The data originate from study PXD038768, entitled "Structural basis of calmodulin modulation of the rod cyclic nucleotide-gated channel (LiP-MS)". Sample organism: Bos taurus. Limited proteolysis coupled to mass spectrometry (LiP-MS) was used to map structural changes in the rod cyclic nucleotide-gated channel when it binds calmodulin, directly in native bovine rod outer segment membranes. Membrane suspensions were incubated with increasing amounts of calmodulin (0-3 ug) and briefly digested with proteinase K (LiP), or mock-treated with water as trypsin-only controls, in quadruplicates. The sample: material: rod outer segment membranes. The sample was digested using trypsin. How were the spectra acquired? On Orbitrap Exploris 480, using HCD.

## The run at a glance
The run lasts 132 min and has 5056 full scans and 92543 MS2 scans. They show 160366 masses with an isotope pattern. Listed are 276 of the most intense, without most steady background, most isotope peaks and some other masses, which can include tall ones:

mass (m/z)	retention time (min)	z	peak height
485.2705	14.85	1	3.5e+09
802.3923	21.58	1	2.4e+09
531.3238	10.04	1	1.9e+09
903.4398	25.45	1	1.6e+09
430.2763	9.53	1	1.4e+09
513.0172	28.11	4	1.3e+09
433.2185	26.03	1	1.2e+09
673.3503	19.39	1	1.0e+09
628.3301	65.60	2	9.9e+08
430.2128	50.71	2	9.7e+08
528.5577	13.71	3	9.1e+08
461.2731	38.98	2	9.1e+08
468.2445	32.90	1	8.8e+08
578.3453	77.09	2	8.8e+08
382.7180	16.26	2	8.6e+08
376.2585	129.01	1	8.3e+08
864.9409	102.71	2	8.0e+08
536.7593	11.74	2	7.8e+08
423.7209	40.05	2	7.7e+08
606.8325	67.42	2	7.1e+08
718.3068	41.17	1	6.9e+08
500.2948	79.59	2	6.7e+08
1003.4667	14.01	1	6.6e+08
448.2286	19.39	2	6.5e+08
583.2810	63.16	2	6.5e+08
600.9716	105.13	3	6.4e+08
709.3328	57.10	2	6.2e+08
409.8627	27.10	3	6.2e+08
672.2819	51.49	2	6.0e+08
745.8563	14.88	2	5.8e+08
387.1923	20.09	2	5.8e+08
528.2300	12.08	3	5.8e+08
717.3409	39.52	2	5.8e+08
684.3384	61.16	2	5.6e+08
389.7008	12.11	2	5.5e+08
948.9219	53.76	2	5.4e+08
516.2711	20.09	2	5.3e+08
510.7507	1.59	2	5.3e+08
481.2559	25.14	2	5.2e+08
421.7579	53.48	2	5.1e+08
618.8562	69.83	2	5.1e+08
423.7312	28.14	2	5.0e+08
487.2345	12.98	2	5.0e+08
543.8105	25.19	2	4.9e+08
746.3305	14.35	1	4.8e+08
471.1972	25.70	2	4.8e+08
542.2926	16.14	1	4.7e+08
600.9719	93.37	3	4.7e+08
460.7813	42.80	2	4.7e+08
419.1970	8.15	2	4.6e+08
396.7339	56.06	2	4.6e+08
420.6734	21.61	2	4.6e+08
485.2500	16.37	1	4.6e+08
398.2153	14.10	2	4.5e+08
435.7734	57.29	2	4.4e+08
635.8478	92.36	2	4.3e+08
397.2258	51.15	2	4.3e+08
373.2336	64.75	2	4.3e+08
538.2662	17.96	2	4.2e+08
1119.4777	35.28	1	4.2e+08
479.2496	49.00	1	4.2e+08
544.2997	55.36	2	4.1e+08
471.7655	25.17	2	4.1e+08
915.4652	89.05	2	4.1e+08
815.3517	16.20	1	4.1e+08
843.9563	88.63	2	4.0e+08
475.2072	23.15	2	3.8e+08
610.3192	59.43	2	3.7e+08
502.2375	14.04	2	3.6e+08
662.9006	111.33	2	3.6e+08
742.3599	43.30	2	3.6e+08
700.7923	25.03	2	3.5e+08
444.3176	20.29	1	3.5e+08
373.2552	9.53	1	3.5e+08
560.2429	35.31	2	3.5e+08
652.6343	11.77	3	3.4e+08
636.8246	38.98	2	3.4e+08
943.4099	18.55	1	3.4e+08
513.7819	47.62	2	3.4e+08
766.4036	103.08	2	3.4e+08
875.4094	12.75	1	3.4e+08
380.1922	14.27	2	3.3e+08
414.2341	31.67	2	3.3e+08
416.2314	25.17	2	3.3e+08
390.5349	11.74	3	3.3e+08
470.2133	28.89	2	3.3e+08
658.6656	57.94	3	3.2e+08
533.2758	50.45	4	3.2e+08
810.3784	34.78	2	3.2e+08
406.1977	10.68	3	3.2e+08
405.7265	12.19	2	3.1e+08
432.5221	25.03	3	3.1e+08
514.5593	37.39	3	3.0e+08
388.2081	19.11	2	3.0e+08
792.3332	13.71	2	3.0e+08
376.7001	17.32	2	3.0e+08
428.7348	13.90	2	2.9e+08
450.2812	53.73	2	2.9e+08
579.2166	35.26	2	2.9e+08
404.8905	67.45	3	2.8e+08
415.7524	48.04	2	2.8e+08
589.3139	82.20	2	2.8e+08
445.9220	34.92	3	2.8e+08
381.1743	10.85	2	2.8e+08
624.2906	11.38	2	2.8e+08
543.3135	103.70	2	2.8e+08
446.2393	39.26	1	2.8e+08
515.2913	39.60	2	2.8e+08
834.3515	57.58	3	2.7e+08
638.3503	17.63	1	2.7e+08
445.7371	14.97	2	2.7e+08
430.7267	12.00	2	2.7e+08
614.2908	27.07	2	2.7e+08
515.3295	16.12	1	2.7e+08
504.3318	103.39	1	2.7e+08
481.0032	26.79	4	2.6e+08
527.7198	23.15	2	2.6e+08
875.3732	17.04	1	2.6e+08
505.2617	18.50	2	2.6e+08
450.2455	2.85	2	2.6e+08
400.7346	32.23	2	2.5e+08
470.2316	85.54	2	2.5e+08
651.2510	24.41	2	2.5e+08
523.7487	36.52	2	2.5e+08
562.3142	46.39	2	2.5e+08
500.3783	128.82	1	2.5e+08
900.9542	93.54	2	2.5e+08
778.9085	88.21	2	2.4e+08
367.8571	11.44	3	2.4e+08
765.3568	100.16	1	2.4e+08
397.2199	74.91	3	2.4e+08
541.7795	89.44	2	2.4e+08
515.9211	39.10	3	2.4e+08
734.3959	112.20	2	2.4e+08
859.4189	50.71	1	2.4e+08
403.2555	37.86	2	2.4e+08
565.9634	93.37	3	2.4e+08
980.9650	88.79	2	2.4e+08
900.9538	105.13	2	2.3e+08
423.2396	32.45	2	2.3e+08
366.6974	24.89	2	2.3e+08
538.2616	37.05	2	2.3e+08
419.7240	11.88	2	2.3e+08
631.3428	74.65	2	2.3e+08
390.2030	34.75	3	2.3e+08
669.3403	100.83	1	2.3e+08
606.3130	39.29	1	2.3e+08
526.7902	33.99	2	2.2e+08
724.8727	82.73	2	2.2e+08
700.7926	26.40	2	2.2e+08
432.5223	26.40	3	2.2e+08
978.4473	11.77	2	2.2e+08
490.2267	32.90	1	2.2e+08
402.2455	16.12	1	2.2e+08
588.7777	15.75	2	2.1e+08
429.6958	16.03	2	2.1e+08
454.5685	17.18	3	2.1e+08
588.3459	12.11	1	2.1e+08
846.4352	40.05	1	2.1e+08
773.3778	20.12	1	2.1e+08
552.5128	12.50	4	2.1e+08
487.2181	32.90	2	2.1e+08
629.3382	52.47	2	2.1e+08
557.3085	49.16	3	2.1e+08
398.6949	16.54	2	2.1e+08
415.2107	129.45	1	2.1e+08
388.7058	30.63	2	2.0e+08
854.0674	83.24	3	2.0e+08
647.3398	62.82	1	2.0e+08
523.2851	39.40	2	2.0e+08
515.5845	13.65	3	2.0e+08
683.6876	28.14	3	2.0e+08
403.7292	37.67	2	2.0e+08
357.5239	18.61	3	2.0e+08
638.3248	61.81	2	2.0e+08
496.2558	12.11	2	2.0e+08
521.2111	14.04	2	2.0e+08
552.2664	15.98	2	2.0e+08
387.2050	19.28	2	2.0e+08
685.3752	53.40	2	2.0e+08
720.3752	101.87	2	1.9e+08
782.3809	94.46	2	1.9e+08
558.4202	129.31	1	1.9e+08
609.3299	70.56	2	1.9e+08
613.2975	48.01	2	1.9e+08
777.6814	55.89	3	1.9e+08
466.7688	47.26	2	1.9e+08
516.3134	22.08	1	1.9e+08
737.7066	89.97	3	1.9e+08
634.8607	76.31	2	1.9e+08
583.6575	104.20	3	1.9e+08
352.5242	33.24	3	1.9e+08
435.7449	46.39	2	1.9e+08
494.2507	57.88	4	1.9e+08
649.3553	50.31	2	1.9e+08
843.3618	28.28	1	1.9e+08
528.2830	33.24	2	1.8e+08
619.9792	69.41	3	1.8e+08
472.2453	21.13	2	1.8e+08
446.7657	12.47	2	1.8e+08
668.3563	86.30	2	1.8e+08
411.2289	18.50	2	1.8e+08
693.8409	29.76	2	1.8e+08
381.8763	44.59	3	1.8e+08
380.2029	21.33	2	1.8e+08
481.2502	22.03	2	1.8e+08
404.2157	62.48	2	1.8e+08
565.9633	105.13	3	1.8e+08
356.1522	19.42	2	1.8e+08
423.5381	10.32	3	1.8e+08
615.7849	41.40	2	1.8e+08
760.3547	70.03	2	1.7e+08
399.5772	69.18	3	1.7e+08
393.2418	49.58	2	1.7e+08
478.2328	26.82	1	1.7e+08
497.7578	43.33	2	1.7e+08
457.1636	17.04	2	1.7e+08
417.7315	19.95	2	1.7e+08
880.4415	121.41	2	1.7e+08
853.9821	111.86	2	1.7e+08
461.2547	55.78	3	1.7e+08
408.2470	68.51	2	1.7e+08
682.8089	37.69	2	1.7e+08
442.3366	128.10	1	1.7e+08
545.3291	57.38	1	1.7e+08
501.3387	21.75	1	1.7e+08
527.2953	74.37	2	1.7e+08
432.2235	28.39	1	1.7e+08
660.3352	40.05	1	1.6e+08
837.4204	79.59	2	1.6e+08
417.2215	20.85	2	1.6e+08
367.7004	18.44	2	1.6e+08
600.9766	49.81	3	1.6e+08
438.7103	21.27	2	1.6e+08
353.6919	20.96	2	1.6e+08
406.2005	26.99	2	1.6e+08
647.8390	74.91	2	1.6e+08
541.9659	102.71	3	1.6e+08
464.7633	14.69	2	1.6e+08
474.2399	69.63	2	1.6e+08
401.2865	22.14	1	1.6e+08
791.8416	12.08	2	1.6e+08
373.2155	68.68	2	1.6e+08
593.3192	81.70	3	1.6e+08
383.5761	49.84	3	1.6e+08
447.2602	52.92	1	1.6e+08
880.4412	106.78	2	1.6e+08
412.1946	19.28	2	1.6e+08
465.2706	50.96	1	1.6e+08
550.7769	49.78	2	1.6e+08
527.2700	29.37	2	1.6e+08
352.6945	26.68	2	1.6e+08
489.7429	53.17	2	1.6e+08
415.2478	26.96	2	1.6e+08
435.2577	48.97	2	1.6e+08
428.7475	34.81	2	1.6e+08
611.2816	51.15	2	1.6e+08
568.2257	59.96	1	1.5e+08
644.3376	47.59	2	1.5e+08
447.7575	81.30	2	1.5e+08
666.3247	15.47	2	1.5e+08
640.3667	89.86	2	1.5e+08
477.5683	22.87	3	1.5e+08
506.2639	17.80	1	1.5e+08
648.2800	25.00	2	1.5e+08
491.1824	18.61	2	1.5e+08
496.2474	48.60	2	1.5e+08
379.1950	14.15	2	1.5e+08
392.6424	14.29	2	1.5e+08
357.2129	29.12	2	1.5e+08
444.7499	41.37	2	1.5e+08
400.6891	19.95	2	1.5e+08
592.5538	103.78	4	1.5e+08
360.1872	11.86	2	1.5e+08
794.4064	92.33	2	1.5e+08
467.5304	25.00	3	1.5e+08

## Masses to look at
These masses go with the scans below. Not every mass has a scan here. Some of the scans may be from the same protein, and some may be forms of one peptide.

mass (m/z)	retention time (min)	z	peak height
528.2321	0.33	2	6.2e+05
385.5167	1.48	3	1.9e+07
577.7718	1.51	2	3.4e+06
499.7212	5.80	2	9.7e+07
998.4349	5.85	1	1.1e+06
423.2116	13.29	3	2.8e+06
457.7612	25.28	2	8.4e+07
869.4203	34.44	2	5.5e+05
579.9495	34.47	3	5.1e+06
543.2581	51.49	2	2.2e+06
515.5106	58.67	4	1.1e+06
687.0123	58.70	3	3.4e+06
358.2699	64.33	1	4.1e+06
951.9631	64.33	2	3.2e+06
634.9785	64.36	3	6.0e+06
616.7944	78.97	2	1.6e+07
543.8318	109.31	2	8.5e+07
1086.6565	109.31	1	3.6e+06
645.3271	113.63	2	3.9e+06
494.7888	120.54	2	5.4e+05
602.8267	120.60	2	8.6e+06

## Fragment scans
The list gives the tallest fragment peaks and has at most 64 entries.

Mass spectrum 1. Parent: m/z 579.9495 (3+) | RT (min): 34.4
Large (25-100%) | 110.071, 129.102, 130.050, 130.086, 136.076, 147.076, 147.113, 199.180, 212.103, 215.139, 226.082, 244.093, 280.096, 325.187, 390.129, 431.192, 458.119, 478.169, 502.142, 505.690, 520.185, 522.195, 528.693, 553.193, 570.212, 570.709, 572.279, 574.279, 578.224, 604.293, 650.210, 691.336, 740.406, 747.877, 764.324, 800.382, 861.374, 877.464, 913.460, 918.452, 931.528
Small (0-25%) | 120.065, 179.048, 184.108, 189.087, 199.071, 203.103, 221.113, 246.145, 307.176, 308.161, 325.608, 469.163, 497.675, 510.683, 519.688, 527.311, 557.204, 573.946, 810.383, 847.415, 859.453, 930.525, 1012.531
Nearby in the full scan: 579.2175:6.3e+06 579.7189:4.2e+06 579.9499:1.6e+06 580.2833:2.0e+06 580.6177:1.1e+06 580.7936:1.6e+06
Fragment assignments:
  129.10 y1-H2O
  110.07 immonium H
  147.11 y1
  431.19 y8++
  691.34 y12++
  130.09 y1-NH3
  877.46 b7
  861.37 y8
  764.32 y7
  747.88 y13++
  244.09 b2
  604.29 y6
  574.28 precursor-NH3+++
  740.41 b6
  226.08 b2-H2O
  859.45 b7-H2O
  573.95 precursor-H2O+++
Candidate peptides: {"ENINLRHPC(cam)SGPSEK": 0.98}

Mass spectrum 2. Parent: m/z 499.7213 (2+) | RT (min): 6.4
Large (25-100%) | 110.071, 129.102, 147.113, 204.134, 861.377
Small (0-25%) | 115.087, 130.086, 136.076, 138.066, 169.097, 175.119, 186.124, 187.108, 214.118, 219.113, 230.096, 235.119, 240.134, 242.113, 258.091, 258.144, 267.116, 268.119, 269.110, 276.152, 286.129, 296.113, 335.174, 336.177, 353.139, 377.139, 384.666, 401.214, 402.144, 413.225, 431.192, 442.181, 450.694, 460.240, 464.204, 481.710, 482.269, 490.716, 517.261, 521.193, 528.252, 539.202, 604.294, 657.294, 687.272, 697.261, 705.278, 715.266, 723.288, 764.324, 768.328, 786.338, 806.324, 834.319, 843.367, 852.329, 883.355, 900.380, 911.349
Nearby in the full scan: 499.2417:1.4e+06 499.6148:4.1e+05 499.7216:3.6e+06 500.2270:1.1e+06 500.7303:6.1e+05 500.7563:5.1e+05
Against scan 1, the neutral mass is about 739.40 Da lighter. Recurring here: scan 1's y1, y6, y7, y8 and y8++.
Fragment assignments:
  110.07 immonium H
  861.38 y8
  129.10 y1-H2O
  147.11 y1
  490.72 precursor-H2O++
  764.32 y7
  235.12 b2
  431.19 y8++
  130.09 y1-NH3
  604.29 y6
  705.28 b7-H2O
  258.14 y2-H2O
  834.32 b8-H2O
  517.26 y5
  539.20 b5
  377.14 b3-H2O
  460.24 y4
  258.09 internal-PC(cam)
  852.33 b8
  521.19 b5-H2O
  843.37 y8-H2O
  353.14 b7-H2O++
  723.29 b7
  276.15 y2
  230.10 internal-PC(cam)-CO
  402.14 internal-PC(cam)SG
  242.11 internal-SGP
Candidate peptides: {"HPC(cam)SGPSEK": 0.99}

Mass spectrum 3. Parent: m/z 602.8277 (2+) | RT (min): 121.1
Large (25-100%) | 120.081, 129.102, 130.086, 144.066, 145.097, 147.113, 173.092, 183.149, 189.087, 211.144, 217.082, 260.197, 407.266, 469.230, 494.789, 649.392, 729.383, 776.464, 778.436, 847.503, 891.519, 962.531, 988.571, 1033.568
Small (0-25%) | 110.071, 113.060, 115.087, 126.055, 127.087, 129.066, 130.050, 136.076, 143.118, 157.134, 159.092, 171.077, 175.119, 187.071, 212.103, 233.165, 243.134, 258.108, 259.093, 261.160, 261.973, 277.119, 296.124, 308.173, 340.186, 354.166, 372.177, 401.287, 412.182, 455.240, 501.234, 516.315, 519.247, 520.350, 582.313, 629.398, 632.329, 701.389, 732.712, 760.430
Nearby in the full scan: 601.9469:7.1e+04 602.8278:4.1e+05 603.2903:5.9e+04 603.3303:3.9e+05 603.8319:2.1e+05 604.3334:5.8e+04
Fragment assignments:
  778.44 y6
  183.15 internal-PL-CO
  189.09 a2
  891.52 y7
  494.79 y8++
  120.08 immonium F
  988.57 y8
  147.11 y1
  129.10 y1-H2O
  469.23 internal-PLEE
  211.14 internal-PL
  729.38 internal-PLEEIF
  130.09 y1-NH3
  217.08 b2
  649.39 y5
  407.27 y3
  260.20 y2
  582.31 internal-PLEEI
  340.19 internal-PLE
  372.18 internal-LEE
  520.35 y4
  519.25 internal-EEIF
  296.12 b3-H2O
  259.09 internal-EE
  261.16 internal-IF
  243.13 internal-LE
  760.43 y6-H2O
  233.17 internal-IF-CO
  354.17 internal-LEE-H2O
Candidate peptides: {"DTPLEEIFLK": 0.99}

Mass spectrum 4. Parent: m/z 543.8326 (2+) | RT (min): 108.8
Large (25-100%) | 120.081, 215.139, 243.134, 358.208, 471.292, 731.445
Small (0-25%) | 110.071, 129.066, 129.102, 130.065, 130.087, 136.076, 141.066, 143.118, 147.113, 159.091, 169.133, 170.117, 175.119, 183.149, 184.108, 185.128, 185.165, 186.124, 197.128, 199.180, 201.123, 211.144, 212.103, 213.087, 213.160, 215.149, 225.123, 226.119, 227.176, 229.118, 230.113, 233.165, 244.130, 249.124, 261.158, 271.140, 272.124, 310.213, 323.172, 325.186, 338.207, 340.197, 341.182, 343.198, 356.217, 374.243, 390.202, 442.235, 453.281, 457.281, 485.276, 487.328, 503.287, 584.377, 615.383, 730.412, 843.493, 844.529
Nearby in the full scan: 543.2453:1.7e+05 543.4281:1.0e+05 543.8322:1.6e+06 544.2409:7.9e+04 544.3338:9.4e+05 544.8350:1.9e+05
Fragment assignments:
  358.21 y3
  215.14 a2
  120.08 immonium F
  243.13 b2
  731.45 y6
  471.29 y4
  261.16 y2
  212.10 internal-PN
  584.38 y5
  129.10 y1-H2O
  338.21 b3-H2O
  341.18 y3-NH3
  844.53 y7
  374.24 internal-LIF
  225.12 b2-H2O
  340.20 y3-H2O
  147.11 y1
  356.22 b3
  485.28 b4-H2O
  227.18 internal-LI
  199.18 internal-LI-CO
  453.28 y4-H2O
  211.14 internal-LP
  130.09 y1-NH3
  183.15 internal-LP-CO
  184.11 internal-PN-CO
  503.29 b4
  244.13 y2-NH3
  325.19 internal-LPN
  487.33 internal-LIFL
Candidate peptides: {"ELIFLLPNK": 0.99}

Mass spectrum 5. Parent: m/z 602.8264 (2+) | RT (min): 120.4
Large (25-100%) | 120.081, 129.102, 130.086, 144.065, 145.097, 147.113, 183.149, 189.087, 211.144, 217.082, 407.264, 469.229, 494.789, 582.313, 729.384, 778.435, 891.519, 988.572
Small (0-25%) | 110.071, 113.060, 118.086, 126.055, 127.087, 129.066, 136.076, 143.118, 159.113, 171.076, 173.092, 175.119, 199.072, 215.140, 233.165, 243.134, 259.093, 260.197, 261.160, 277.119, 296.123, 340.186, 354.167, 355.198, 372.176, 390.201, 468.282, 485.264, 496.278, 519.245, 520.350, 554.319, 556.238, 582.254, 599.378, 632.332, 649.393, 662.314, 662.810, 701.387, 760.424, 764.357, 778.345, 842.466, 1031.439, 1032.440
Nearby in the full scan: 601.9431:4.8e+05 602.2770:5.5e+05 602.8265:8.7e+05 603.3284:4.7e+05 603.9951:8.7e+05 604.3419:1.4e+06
The same precursor as scan 3. Recurring here: that scan's y2, y3, y4, y5, y6, y7, y8 and y8++.
Fragment assignments:
  778.44 y6
  189.09 a2
  494.79 y8++
  183.15 internal-PL-CO
  891.52 y7
  120.08 immonium F
  988.57 y8
  147.11 y1
  469.23 internal-PLEE
  129.10 y1-H2O
  211.14 internal-PL
  729.38 internal-PLEEIF
  217.08 b2
  407.26 y3
  582.31 internal-PLEEI
  130.09 y1-NH3
  372.18 internal-LEE
  649.39 y5
  260.20 y2
  340.19 internal-PLE
  520.35 y4
  296.12 b3-H2O
  519.25 internal-EEIF
  243.13 internal-LE
  760.42 y6-H2O
  233.17 internal-IF-CO
  215.14 internal-LE-CO
  259.09 internal-EE
  390.20 internal-EIF
  199.07 b2-H2O
  354.17 internal-LEE-H2O
  485.26 internal-LEEI
  261.16 internal-IF
Candidate peptides: {"DTPLEEIFLK": 0.99}

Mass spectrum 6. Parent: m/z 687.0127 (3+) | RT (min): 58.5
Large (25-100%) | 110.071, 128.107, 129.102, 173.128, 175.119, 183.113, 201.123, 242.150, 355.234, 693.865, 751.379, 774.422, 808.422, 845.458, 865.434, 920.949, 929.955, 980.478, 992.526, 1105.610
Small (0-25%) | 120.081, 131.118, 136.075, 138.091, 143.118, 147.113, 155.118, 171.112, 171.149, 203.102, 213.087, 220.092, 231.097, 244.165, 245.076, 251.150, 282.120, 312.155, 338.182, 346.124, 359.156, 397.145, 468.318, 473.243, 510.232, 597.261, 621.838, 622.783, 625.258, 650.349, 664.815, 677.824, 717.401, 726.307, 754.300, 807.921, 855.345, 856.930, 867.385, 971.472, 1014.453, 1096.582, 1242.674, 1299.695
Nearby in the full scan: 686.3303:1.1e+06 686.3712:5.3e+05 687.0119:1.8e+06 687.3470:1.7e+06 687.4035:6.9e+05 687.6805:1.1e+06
Fragment assignments:
  992.53 y9
  173.13 a2
  845.46 y8
  929.96 y17++
  201.12 b2
  774.42 y7
  1105.61 y10
  980.48 y18++
  865.43 y16++
  175.12 y1
  110.07 immonium H
  693.87 y13++
  808.42 y15++ isotope
  751.38 y14++
  183.11 b2-H2O
  920.95 y17-H2O++
  807.92 y15++
  346.12 internal-TED
  203.10 internal-TE-CO
  231.10 internal-TE
  621.84 y11++
  120.08 immonium F
  650.35 y12++
  971.47 y18-H2O++
  717.40 y6
  397.15 internal-DSGH
  251.15 internal-HL
  245.08 internal-ED
  312.16 b3-H2O
  1299.70 y12
  282.12 internal-SGH
  213.09 internal-TE-H2O
  1242.67 y11
Candidate peptides: {"VTEDLDSGHLFAGGTQQKR": 0.99}

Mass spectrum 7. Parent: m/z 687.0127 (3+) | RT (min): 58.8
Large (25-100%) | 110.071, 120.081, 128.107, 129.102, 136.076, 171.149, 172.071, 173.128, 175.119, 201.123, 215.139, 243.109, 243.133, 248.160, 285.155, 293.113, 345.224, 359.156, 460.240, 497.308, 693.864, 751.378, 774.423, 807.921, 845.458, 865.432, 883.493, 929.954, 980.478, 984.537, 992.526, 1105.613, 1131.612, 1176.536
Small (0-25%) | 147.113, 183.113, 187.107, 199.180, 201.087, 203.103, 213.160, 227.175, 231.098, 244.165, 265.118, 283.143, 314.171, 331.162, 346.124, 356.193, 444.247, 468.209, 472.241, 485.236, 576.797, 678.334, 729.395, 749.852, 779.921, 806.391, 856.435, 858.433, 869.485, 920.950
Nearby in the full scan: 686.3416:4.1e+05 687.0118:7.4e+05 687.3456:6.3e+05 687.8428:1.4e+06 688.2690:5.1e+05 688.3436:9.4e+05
The same precursor as scan 6 and at about the same time. Shared peaks include scan 6's y9, y10, y13++, y14++, y15++, y16++, y17++ and y18++.
Fragment assignments:
  992.53 y9
  173.13 a2
  929.95 y17++
  110.07 immonium H
  120.08 immonium F
  845.46 y8
  201.12 b2
  175.12 y1
  865.43 y16++
  980.48 y18++
  774.42 y7
  807.92 y15++
  1105.61 y10
  693.86 y13++
  751.38 y14++
  183.11 b2-H2O
  920.95 y17-H2O++
  203.10 internal-TE-CO
  231.10 internal-TE
  346.12 internal-TED
  856.44 y16-H2O++
Candidate peptides: {"VTEDLDSGHLFAGGTQQKR": 0.99}

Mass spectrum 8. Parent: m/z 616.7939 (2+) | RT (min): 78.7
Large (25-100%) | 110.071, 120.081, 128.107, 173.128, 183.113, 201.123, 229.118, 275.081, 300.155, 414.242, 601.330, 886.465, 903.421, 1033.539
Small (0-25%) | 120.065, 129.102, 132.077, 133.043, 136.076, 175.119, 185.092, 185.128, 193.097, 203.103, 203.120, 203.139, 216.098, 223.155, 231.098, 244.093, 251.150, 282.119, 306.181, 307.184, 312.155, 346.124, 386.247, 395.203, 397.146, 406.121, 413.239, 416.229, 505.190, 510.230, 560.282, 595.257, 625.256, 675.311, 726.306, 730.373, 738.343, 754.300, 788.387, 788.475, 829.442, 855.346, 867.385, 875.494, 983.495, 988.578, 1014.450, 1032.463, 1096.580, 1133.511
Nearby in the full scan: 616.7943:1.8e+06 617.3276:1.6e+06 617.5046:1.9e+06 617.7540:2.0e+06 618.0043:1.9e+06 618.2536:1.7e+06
Fragment assignments:
  173.13 a2
  201.12 b2
  110.07 immonium H
  183.11 b2-H2O
  903.42 y8
  120.08 immonium F
  1032.46 y9
  675.31 y6
  560.28 y5
  1133.51 y10
  346.12 internal-TED
  397.15 internal-DSGH
  416.23 y3
  788.39 y7
  282.12 internal-SGH
  395.20 internal-SGHL
  1014.45 y9-H2O
  312.16 b3-H2O
Candidate peptides: {"VTEDLDSGHLF": 0.99}

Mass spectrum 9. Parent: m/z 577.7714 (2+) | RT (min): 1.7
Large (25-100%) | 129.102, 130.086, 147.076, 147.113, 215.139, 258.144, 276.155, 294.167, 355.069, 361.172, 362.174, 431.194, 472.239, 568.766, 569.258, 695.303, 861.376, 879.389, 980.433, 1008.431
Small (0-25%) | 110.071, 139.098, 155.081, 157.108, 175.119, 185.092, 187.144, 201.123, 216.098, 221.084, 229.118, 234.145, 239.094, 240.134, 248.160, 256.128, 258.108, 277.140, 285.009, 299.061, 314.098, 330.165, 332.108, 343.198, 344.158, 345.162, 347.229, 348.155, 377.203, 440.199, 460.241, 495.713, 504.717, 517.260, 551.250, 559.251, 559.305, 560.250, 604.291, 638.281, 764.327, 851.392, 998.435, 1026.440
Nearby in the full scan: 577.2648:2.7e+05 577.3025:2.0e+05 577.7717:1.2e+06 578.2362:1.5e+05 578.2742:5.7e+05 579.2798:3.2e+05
Relative to scan 2, the neutral mass is about 156.10 Da heavier. The peaks in common include scan 2's y1, y2, y4, y5, y6, y7, y8 and y8++. Shifted by that mass: that scan's b5 to 695.30 (b6 here), b7 to 879.39 (b8 here), b8 to 1008.43 (b9 here).
Fragment assignments:
  129.10 y1-H2O
  861.38 y8
  695.30 b6
  147.11 y1
  1008.43 b9
  294.17 b2
  980.43 y9-H2O
  130.09 y1-NH3
  568.77 precursor-H2O++
  569.26 precursor-NH3++
  431.19 y8++
  879.39 b8
  258.14 y2-H2O
  276.16 y2
  348.16 b6++
  460.24 y4
  110.07 immonium H
  185.09 internal-PS
  440.20 b8++
  998.44 y9
  851.39 a8
  495.71 b9-H2O++
  551.25 b4
  277.14 b2-NH3
  638.28 b5
  517.26 y5
  155.08 internal-GP
  604.29 y6
  504.72 b9++
  764.33 y7
Candidate peptides: {"RHPC(cam)SGPSEK": 0.99}

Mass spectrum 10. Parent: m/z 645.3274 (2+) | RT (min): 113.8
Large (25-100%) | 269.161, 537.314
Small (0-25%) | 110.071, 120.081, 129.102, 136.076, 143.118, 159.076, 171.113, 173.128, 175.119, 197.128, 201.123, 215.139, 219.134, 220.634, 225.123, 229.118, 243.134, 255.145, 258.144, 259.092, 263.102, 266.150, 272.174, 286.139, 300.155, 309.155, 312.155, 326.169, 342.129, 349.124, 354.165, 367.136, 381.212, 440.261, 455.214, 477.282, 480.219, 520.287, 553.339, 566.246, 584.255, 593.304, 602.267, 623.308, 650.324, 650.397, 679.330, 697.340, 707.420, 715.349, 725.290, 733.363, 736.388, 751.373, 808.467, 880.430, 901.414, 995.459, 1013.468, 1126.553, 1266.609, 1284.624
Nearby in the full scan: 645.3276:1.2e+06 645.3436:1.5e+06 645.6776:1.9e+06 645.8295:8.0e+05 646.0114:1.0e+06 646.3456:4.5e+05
Fragment assignments:
  215.14 a2
  201.12 y2-H2O
  901.41 b8
  584.26 b5-H2O
  697.34 b6-H2O
  243.13 b2
  219.13 y2
  225.12 b2-H2O
  354.17 b3-H2O
  602.27 b5
  258.14 y3-H2O
  715.35 b6
Candidate peptides: {"ELEETLADLGLS": 0.90}

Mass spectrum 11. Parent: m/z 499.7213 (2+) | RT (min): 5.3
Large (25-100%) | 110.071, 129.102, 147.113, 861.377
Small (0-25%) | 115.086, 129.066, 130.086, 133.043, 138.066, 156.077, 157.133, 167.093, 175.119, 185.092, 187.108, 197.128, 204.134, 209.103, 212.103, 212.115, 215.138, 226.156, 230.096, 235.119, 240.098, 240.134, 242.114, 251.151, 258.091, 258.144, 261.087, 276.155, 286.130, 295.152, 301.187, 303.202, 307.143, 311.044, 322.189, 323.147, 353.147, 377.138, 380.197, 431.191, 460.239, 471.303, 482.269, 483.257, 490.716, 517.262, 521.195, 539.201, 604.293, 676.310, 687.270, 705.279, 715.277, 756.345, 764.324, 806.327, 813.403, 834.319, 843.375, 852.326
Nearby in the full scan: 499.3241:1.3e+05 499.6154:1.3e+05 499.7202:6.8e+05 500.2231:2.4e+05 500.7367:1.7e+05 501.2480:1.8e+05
The same precursor as scan 2. Shared peaks include scan 2's y1, y2, y4, y5, y6, y7, y8 and y8++.
Fragment assignments:
  110.07 immonium H
  861.38 y8
  129.10 y1-H2O
  147.11 y1
  490.72 precursor-H2O++
  764.32 y7
  130.09 y1-NH3
  235.12 b2
  431.19 y8++
  604.29 y6
  258.14 y2-H2O
  705.28 b7-H2O
  539.20 b5
  834.32 b8-H2O
  377.14 b3-H2O
  460.24 y4
  517.26 y5
  133.04 immonium C(cam)
  276.16 y2
  258.09 internal-PC(cam)
  852.33 b8
  242.11 internal-SGP
  185.09 internal-PS
  521.20 b5-H2O
  230.10 internal-PC(cam)-CO
Candidate peptides: {"HPC(cam)SGPSEK": 0.99}

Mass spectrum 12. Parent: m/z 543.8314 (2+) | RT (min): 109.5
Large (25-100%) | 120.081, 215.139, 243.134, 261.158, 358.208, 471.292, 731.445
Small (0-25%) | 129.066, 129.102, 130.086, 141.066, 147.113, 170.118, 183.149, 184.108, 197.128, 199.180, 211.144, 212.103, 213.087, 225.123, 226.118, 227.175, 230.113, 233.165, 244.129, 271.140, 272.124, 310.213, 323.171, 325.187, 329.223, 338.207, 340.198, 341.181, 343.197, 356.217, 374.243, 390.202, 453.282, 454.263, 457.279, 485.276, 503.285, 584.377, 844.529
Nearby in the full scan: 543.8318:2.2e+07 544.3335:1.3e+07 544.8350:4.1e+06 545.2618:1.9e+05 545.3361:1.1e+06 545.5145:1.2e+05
The same precursor as scan 4. The peaks in common include scan 4's b4, y1, y2, y3, y4, y5, y6 and y7.
Fragment assignments:
  358.21 y3
  215.14 a2
  243.13 b2
  731.45 y6
  120.08 immonium F
  471.29 y4
  261.16 y2
  212.10 internal-PN
  584.38 y5
  844.53 y7
  341.18 y3-NH3
  374.24 internal-LIF
  338.21 b3-H2O
  225.12 b2-H2O
  129.10 y1-H2O
  340.20 y3-H2O
  485.28 b4-H2O
  147.11 y1
  356.22 b3
  199.18 internal-LI-CO
  453.28 y4-H2O
  244.13 y2-NH3
  503.29 b4
  227.18 internal-LI
  211.14 internal-LP
  130.09 y1-NH3
  184.11 internal-PN-CO
  183.15 internal-LP-CO
  325.19 internal-LPN
  454.26 y4-NH3
Candidate peptides: {"ELIFLLPNK": 0.99}

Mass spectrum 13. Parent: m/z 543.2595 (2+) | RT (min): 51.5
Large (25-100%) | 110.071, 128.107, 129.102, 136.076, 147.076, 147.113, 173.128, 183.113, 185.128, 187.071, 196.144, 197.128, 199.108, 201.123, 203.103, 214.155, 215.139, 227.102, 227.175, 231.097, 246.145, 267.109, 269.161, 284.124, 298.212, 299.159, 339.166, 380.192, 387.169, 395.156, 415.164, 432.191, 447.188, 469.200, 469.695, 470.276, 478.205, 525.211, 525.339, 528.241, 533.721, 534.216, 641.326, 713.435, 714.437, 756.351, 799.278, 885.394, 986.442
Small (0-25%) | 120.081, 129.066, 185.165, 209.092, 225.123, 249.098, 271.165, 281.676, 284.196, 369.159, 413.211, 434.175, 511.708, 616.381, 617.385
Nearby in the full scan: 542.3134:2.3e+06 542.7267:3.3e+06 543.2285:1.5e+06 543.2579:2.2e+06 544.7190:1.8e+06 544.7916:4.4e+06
Relative to scan 8, this peptide measures about 147.07 Da lighter. Recurring here: that scan's b2. Shifted by that mass: that scan's y3 to 269.16 (y2 here), y5 to 413.21 (y4 here), y6 to 528.24 (y5 here), y7 to 641.33 (y6 here), y8 to 756.35 (y7 here).
Fragment assignments:
  173.13 a2
  110.07 immonium H
  756.35 y7
  269.16 y2
  201.12 b2
  885.39 y8
  528.24 y5
  986.44 y9
  183.11 b2-H2O
  641.33 y6
  413.21 y4
Candidate peptides: {"VTEDLDSGHL": 0.99}

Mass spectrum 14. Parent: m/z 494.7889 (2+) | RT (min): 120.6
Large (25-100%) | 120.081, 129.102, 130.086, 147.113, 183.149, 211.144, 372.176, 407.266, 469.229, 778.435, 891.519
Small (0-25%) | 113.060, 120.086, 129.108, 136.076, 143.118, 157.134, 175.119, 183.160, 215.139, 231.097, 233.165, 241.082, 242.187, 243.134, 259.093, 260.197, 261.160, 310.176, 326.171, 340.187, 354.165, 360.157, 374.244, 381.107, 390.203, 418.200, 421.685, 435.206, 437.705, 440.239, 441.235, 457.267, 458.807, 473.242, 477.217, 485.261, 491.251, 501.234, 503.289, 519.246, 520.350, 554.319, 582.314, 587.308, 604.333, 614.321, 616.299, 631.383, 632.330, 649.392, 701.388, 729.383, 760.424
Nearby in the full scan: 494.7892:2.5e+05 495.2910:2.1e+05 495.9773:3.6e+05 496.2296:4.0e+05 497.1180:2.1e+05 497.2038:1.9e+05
Against scan 5, the neutral mass is about 216.08 Da lighter. The peaks in common include scan 5's y1, y2, y3, y4, y5, y6 and y7.
Fragment assignments:
  183.15 a2
  147.11 y1
  891.52 y7
  778.44 y6
  372.18 internal-LEE
  120.08 immonium F
  129.10 y1-H2O
  469.23 b4
  407.27 y3
  130.09 y1-NH3
  211.14 b2
  260.20 y2
  259.09 internal-EE
  519.25 internal-EEIF
  520.35 y4
  243.13 internal-LE
  340.19 b3
  582.31 b5
  649.39 y5
  261.16 internal-IF
  354.17 internal-LEE-H2O
  390.20 internal-EIF
  485.26 internal-LEEI
  215.14 internal-LE-CO
  554.32 a5
  233.17 internal-IF-CO
  760.42 y6-H2O
  701.39 a6
  729.38 b6
  631.38 y5-H2O
  242.19 y2-H2O
  503.29 internal-EIFL
  231.10 internal-EE-CO
  441.24 a4
  374.24 internal-IFL
  241.08 internal-EE-H2O
Candidate peptides: {"PLEEIFLK": 0.99}

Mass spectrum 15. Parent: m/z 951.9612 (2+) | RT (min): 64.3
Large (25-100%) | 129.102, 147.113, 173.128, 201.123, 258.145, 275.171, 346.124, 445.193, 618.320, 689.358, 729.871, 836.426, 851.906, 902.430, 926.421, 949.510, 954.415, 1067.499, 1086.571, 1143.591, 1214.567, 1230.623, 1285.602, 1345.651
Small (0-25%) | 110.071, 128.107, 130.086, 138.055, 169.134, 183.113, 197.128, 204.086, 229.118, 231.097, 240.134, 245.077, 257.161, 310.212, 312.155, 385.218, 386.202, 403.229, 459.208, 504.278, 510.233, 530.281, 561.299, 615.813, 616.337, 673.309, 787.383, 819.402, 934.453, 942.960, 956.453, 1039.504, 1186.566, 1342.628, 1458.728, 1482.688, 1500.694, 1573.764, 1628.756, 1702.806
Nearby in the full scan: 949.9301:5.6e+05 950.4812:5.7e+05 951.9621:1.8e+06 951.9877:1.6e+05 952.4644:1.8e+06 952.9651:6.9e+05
Compared with scan 6, the neutral mass is about 156.11 Da lighter. Recurring here: that scan's b2. Moved by the same mass: that scan's y6 to 561.30 (y5 here), y7 to 618.32 (y6 here), y8 to 689.36 (y7 here), y9 to 836.43 (y8 here), y10 to 949.51 (y9 here).
Fragment assignments:
  836.43 y8
  618.32 y6
  954.42 b9
  949.51 y9
  689.36 y7
  1230.62 y12
  1345.65 y13
  1067.50 b10
  201.12 b2
  445.19 b4
  346.12 internal-TED
  1143.59 y11
  926.42 a9
  258.15 y2-NH3
  902.43 y17++
  173.13 a2
  1214.57 b11
  129.10 y1-H2O
  1086.57 y10
  1285.60 b12
  275.17 y2
  147.11 y1
  729.87 y14++
  851.91 y16++
  183.11 b2-H2O
  787.38 y15++
  257.16 y2-H2O
  561.30 y5
  942.96 precursor-H2O++
  312.16 b3-H2O
  1628.76 b16
  386.20 y3-NH3
  615.81 y12++
  385.22 y3-H2O
  110.07 immonium H
  130.09 y1-NH3
  1039.50 a10
  1482.69 b15-H2O
  459.21 internal-TEDL
  1500.69 b15
  504.28 y4
  245.08 internal-ED
  1186.57 a11
  1458.73 y14
  673.31 b6
  1573.76 y15
  819.40 y8-NH3
  1342.63 b13
  403.23 y3
  1702.81 y16
  231.10 internal-TE
  229.12 internal-DL
Candidate peptides: {"VTEDLDSGHLFAGGTQQK": 0.99}

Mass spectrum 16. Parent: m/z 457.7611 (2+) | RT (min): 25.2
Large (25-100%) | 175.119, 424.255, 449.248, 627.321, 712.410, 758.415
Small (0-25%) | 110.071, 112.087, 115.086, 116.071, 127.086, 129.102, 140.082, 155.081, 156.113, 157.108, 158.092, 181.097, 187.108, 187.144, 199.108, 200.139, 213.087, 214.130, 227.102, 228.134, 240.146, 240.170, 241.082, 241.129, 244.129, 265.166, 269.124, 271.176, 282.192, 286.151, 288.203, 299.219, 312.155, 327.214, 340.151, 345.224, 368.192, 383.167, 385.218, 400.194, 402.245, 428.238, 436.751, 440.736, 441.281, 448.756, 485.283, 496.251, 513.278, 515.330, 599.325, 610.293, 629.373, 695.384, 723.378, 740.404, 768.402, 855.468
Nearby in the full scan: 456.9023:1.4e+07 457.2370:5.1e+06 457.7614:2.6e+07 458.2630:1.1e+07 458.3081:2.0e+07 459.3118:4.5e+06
Fragment assignments:
  449.25 precursor-NH3++
  175.12 y1
  758.42 y6
  627.32 b5
  712.41 a6
  629.37 y5
  112.09 immonium R-NH3
  513.28 b4
  740.40 b6
  158.09 y1-NH3
  400.19 b3
  610.29 b5-NH3
  485.28 a4
  271.18 y2-NH3
  157.11 y1-H2O
  288.20 y2
  385.22 y3-NH3
  515.33 y4
  383.17 b3-NH3
  448.76 precursor-H2O++
  723.38 b6-NH3
  228.13 internal-NI
  496.25 b4-NH3
  599.33 a5
  286.15 b2
  402.25 y3
  269.12 b2-NH3
  200.14 internal-NI-CO
Candidate peptides: {"RENINLR": 0.99}

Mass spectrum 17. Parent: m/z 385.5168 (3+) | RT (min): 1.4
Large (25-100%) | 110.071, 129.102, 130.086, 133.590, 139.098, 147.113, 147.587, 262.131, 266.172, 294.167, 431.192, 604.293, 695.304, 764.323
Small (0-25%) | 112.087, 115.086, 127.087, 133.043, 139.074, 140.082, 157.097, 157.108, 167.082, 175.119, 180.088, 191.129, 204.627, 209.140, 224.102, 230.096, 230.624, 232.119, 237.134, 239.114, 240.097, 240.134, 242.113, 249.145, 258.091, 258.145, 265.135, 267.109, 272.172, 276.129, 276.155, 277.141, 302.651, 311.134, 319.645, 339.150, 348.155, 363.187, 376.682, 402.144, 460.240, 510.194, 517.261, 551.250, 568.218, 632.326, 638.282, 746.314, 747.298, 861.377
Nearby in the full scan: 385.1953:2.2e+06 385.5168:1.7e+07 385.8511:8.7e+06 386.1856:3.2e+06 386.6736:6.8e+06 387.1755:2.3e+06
The same neutral mass as scan 9, at another charge and at about the same time. The peaks in common include scan 9's y1, y2, y4, y5, y6, y7, y8 and y8++.
Fragment assignments:
  294.17 b2
  129.10 y1-H2O
  130.09 y1-NH3
  110.07 immonium H
  147.11 y1
  764.32 y7
  604.29 y6
  695.30 b6
  266.17 a2
  431.19 y8++
  147.59 b2++
  230.10 internal-PC(cam)-CO
  348.16 b6++
  277.14 b2-NH3
  517.26 y5
  460.24 y4
  258.09 internal-PC(cam)
  230.62 y4++
  258.15 y2-H2O
  339.15 b6-H2O++
  112.09 immonium R-NH3
  861.38 y8
  276.13 b4++
  224.10 internal-SGP-H2O
  133.04 immonium C(cam)
  276.16 y2
  363.19 y3
  402.14 internal-PC(cam)SG
  747.30 y7-NH3
  746.31 y7-H2O
  551.25 b4
  638.28 b5
  311.13 b5-NH3++
  302.65 y6++
  319.65 b5++
  139.07 b2-NH3++
  242.11 internal-SGP
Candidate peptides: {"RHPC(cam)SGPSEK": 0.99}

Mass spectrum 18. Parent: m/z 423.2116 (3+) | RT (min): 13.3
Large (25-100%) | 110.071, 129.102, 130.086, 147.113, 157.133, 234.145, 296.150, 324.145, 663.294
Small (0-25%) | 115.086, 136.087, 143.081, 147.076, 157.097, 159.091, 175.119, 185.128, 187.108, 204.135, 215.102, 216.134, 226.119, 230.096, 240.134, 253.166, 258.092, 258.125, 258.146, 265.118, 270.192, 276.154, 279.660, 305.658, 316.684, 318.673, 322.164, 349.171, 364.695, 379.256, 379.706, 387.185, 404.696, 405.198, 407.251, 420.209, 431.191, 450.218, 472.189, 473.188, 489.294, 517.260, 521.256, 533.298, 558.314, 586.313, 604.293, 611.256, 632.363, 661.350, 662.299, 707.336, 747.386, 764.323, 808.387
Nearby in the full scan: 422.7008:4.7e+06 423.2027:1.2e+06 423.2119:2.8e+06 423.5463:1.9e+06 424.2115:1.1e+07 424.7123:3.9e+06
Compared with scan 17, this peptide measures about 113.08 Da heavier. The peaks in common include scan 17's y1, y2, y5, y6, y7 and y8++. Shifted by that mass, divided by the ion's charge: scan 17's b2 to 407.25 (b3 here), b6 to 808.39 (b7 here), b6++ to 404.70 (b7++ here).
Fragment assignments:
  110.07 immonium H
  129.10 y1-H2O
  147.11 y1
  130.09 y1-NH3
  407.25 b3
  270.19 b2
  253.17 b2-NH3
  604.29 y6
  258.15 y2-H2O
  764.32 y7
  431.19 y8++
  808.39 b7
  276.15 y2
  404.70 b7++
  379.26 a3
  517.26 y5
Candidate peptides: {"LRHPC(cam)SGPSEK": 0.99}

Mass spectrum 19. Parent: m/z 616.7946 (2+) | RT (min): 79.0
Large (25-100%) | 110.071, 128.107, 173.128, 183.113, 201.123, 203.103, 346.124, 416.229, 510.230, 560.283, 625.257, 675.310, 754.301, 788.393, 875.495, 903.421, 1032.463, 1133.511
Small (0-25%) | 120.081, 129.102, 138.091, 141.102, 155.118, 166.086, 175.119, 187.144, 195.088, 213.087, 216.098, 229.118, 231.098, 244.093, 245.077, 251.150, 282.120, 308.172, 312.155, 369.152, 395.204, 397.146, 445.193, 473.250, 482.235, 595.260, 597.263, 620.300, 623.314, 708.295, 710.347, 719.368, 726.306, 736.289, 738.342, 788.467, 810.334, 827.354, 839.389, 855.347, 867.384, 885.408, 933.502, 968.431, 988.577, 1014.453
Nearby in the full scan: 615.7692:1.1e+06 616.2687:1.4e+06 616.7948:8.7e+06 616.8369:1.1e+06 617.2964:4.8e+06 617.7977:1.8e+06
Same precursor as scan 8 and at about the same time. Shared peaks include scan 8's b2, y3, y5, y6, y7, y8, y9 and y10.
Fragment assignments:
  173.13 a2
  201.12 b2
  903.42 y8
  183.11 b2-H2O
  110.07 immonium H
  1032.46 y9
  675.31 y6
  346.12 internal-TED
  203.10 internal-TE-CO
  1133.51 y10
  560.28 y5
  788.39 y7
  416.23 y3
  231.10 internal-TE
  397.15 internal-DSGH
  282.12 internal-SGH
  1014.45 y9-H2O
  120.08 immonium F
  473.25 y4
  312.16 b3-H2O
  395.20 internal-SGHL
  251.15 internal-HL
  445.19 b4
  245.08 internal-ED
  195.09 internal-GH
  229.12 internal-DL
  166.09 y1
  213.09 internal-TE-H2O
  308.17 internal-GHL
  885.41 y8-H2O
Candidate peptides: {"VTEDLDSGHLF": 0.99}

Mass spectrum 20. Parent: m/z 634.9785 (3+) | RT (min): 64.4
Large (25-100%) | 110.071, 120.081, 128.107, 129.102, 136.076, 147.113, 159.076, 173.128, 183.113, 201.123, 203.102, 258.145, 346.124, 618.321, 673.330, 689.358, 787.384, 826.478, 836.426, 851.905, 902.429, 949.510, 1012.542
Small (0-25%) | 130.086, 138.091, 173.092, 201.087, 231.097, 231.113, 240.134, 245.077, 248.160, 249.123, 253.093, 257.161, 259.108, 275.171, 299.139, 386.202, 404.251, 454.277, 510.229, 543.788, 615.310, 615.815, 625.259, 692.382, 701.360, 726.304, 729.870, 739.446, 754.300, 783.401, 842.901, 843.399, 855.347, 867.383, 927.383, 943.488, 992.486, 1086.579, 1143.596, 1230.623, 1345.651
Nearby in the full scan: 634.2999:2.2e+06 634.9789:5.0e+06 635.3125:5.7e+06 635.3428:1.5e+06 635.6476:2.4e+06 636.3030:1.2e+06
Same neutral mass as scan 15, at another charge and at about the same time. The peaks in common include that scan's y11, y12, y12++, y13, y14++, y15++, y16++ and y17++.
Fragment assignments:
  173.13 a2
  836.43 y8
  201.12 b2
  129.10 y1-H2O
  689.36 y7
  949.51 y9
  159.08 internal-GT
  147.11 y1
  110.07 immonium H
  618.32 y6
  120.08 immonium F
  183.11 b2-H2O
  787.38 y15++
  902.43 y17++
  203.10 internal-TE-CO
  258.15 y2-NH3
  851.91 y16++
  673.33 y13++
  346.12 internal-TED
  729.87 y14++
  130.09 y1-NH3
  231.10 internal-TE
  615.82 y12++
  843.40 y16-NH3++
  257.16 y2-H2O
  275.17 y2
  1230.62 y12
  842.90 y16-H2O++
  543.79 y10++
  245.08 internal-ED
  1143.60 y11
  138.09 y2++
  1345.65 y13
  1086.58 y10
  386.20 y3-NH3
Candidate peptides: {"VTEDLDSGHLFAGGTQQK": 0.99}

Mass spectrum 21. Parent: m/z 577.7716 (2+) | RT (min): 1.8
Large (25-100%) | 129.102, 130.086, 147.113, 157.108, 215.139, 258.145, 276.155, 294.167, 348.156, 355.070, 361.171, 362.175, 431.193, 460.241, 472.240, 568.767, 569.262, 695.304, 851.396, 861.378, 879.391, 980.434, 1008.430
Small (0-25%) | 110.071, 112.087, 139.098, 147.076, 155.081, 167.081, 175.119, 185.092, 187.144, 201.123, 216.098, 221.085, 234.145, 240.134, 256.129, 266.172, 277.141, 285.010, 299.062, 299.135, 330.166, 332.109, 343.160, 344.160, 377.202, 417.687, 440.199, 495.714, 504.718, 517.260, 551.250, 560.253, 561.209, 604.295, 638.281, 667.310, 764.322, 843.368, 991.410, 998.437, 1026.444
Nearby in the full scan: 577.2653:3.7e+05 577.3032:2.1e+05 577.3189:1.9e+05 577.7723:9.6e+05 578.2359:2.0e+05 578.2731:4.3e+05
Same neutral mass as scan 17, at another charge and at about the same time. The peaks in common include that scan's y1, y2, y4, y5, y6, y7, y8 and y8++.
Fragment assignments:
  129.10 y1-H2O
  695.30 b6
  861.38 y8
  147.11 y1
  294.17 b2
  1008.43 b9
  130.09 y1-NH3
  980.43 y9-H2O
  569.26 precursor-NH3++
  568.77 precursor-H2O++
  879.39 b8
  258.15 y2-H2O
  431.19 y8++
  348.16 b6++
  460.24 y4
  851.40 a8
  276.16 y2
  604.30 y6
  277.14 b2-NH3
  440.20 b8++
  110.07 immonium H
  764.32 y7
  638.28 b5
  517.26 y5
  551.25 b4
  495.71 b9-H2O++
  185.09 internal-PS
  998.44 y9
  504.72 b9++
  667.31 a6
  843.37 y8-H2O
  266.17 a2
  112.09 immonium R-NH3
  991.41 b9-NH3
  155.08 internal-GP
  167.08 internal-PS-H2O
Candidate peptides: {"RHPC(cam)SGPSEK": 0.99}

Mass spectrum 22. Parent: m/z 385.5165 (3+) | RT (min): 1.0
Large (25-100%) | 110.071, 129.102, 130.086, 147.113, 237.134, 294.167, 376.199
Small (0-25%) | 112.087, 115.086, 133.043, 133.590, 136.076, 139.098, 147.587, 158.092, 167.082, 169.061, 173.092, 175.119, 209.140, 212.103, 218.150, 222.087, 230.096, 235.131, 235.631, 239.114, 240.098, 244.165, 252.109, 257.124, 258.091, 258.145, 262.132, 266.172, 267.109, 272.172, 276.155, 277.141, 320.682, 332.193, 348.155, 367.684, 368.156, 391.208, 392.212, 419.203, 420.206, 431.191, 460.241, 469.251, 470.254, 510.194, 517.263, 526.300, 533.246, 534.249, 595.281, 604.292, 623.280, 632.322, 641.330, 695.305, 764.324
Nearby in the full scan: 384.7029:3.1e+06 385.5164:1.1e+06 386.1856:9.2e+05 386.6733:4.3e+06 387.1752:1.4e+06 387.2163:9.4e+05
Same neutral mass as scan 9, at another charge. Recurring here: that scan's b6++, y1, y2, y4, y5, y6, y7 and y8++.
Fragment assignments:
  110.07 immonium H
  129.10 y1-H2O
  147.11 y1
  130.09 y1-NH3
  294.17 b2
  604.29 y6
  764.32 y7
  431.19 y8++
  695.31 b6
  266.17 a2
  147.59 b2++
  112.09 immonium R-NH3
  348.16 b6++
  277.14 b2-NH3
  258.15 y2-H2O
  460.24 y4
  517.26 y5
  173.09 y3-H2O++
  276.16 y2
  133.04 immonium C(cam)
Candidate peptides: {"RHPC(cam)SGPSEK": 0.99}

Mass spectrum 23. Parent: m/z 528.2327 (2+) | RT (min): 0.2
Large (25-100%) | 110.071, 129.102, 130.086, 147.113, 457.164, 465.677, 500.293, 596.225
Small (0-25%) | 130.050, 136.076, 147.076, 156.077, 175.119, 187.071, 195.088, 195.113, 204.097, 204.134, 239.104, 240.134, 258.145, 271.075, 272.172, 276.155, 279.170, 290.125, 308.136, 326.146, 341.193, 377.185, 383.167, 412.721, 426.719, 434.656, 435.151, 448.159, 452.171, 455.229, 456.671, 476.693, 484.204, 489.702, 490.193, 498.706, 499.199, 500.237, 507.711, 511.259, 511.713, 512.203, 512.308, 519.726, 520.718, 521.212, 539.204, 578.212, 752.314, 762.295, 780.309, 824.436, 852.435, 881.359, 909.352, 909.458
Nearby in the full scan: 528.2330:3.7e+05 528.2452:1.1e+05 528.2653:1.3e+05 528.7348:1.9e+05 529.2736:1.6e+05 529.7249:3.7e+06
Relative to scan 2, the neutral mass is about 57.02 Da heavier. Recurring here: scan 2's y1 and y2. Shifted by that mass: scan 2's b5 to 596.23, b7 to 780.31, b8 to 909.35.
Fragment assignments:
  129.10 y1-H2O
  147.11 y1
  110.07 immonium H
  596.23 b5
  130.09 y1-NH3
  780.31 b7
  909.35 b8
  258.15 y2-H2O
  762.30 b7-H2O
  881.36 a8
  499.20 internal-PC(cam)SGP
  752.31 a7
  578.21 b5-H2O
  500.24 y5-NH3
  276.16 y2
  195.09 b1
  452.17 b3
  539.20 b4
Candidate peptides: {"(cam)-HPC(cam)SGPSEK": 0.60, "H(cam)PC(cam)SGPSEK": 0.30}

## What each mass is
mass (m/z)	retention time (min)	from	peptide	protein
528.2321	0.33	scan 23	(cam)-HPC(cam)SGPSEK (site uncertain)	ABCA4
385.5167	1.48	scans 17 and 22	RHPC(cam)SGPSEK	ABCA4
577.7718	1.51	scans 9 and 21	RHPC(cam)SGPSEK	ABCA4
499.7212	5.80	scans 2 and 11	HPC(cam)SGPSEK	ABCA4
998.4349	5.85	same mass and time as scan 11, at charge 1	HPC(cam)SGPSEK	ABCA4
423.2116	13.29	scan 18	LRHPC(cam)SGPSEK	ABCA4
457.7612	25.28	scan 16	RENINLR	ABCA4
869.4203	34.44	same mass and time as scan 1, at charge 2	ENINLRHPC(cam)SGPSEK	ABCA4
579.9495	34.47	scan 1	ENINLRHPC(cam)SGPSEK	ABCA4
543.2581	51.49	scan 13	VTEDLDSGHL	ABCA4
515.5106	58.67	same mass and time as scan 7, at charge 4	VTEDLDSGHLFAGGTQQKR	ABCA4
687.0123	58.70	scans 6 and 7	VTEDLDSGHLFAGGTQQKR	ABCA4
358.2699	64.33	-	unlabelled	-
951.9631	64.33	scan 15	VTEDLDSGHLFAGGTQQK	ABCA4
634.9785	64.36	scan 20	VTEDLDSGHLFAGGTQQK	ABCA4
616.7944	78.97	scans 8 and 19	VTEDLDSGHLF	ABCA4
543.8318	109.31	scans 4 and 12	ELIFLLPNK	ABCA4
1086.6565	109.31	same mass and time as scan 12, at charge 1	ELIFLLPNK	ABCA4
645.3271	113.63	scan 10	ELEETLADLGLS	ABCA4
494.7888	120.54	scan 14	PLEEIFLK	ABCA4
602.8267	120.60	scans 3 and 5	DTPLEEIFLK	ABCA4

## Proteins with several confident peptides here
- Scans 1, 2, 3, 4, 5, 6, 7, 8, 9, 10, 11, 12, 13, 14, 15, 16, 17, 18, 19, 20, 21, 22 and 23: 13 peptides of Retinal-specific phospholipid-transporting ATPase ABCA4 (ABCA4, F1MWM0). These scans cover residues 1228-1236, 1249-1260 and 1266-1309 of its 2281 residues.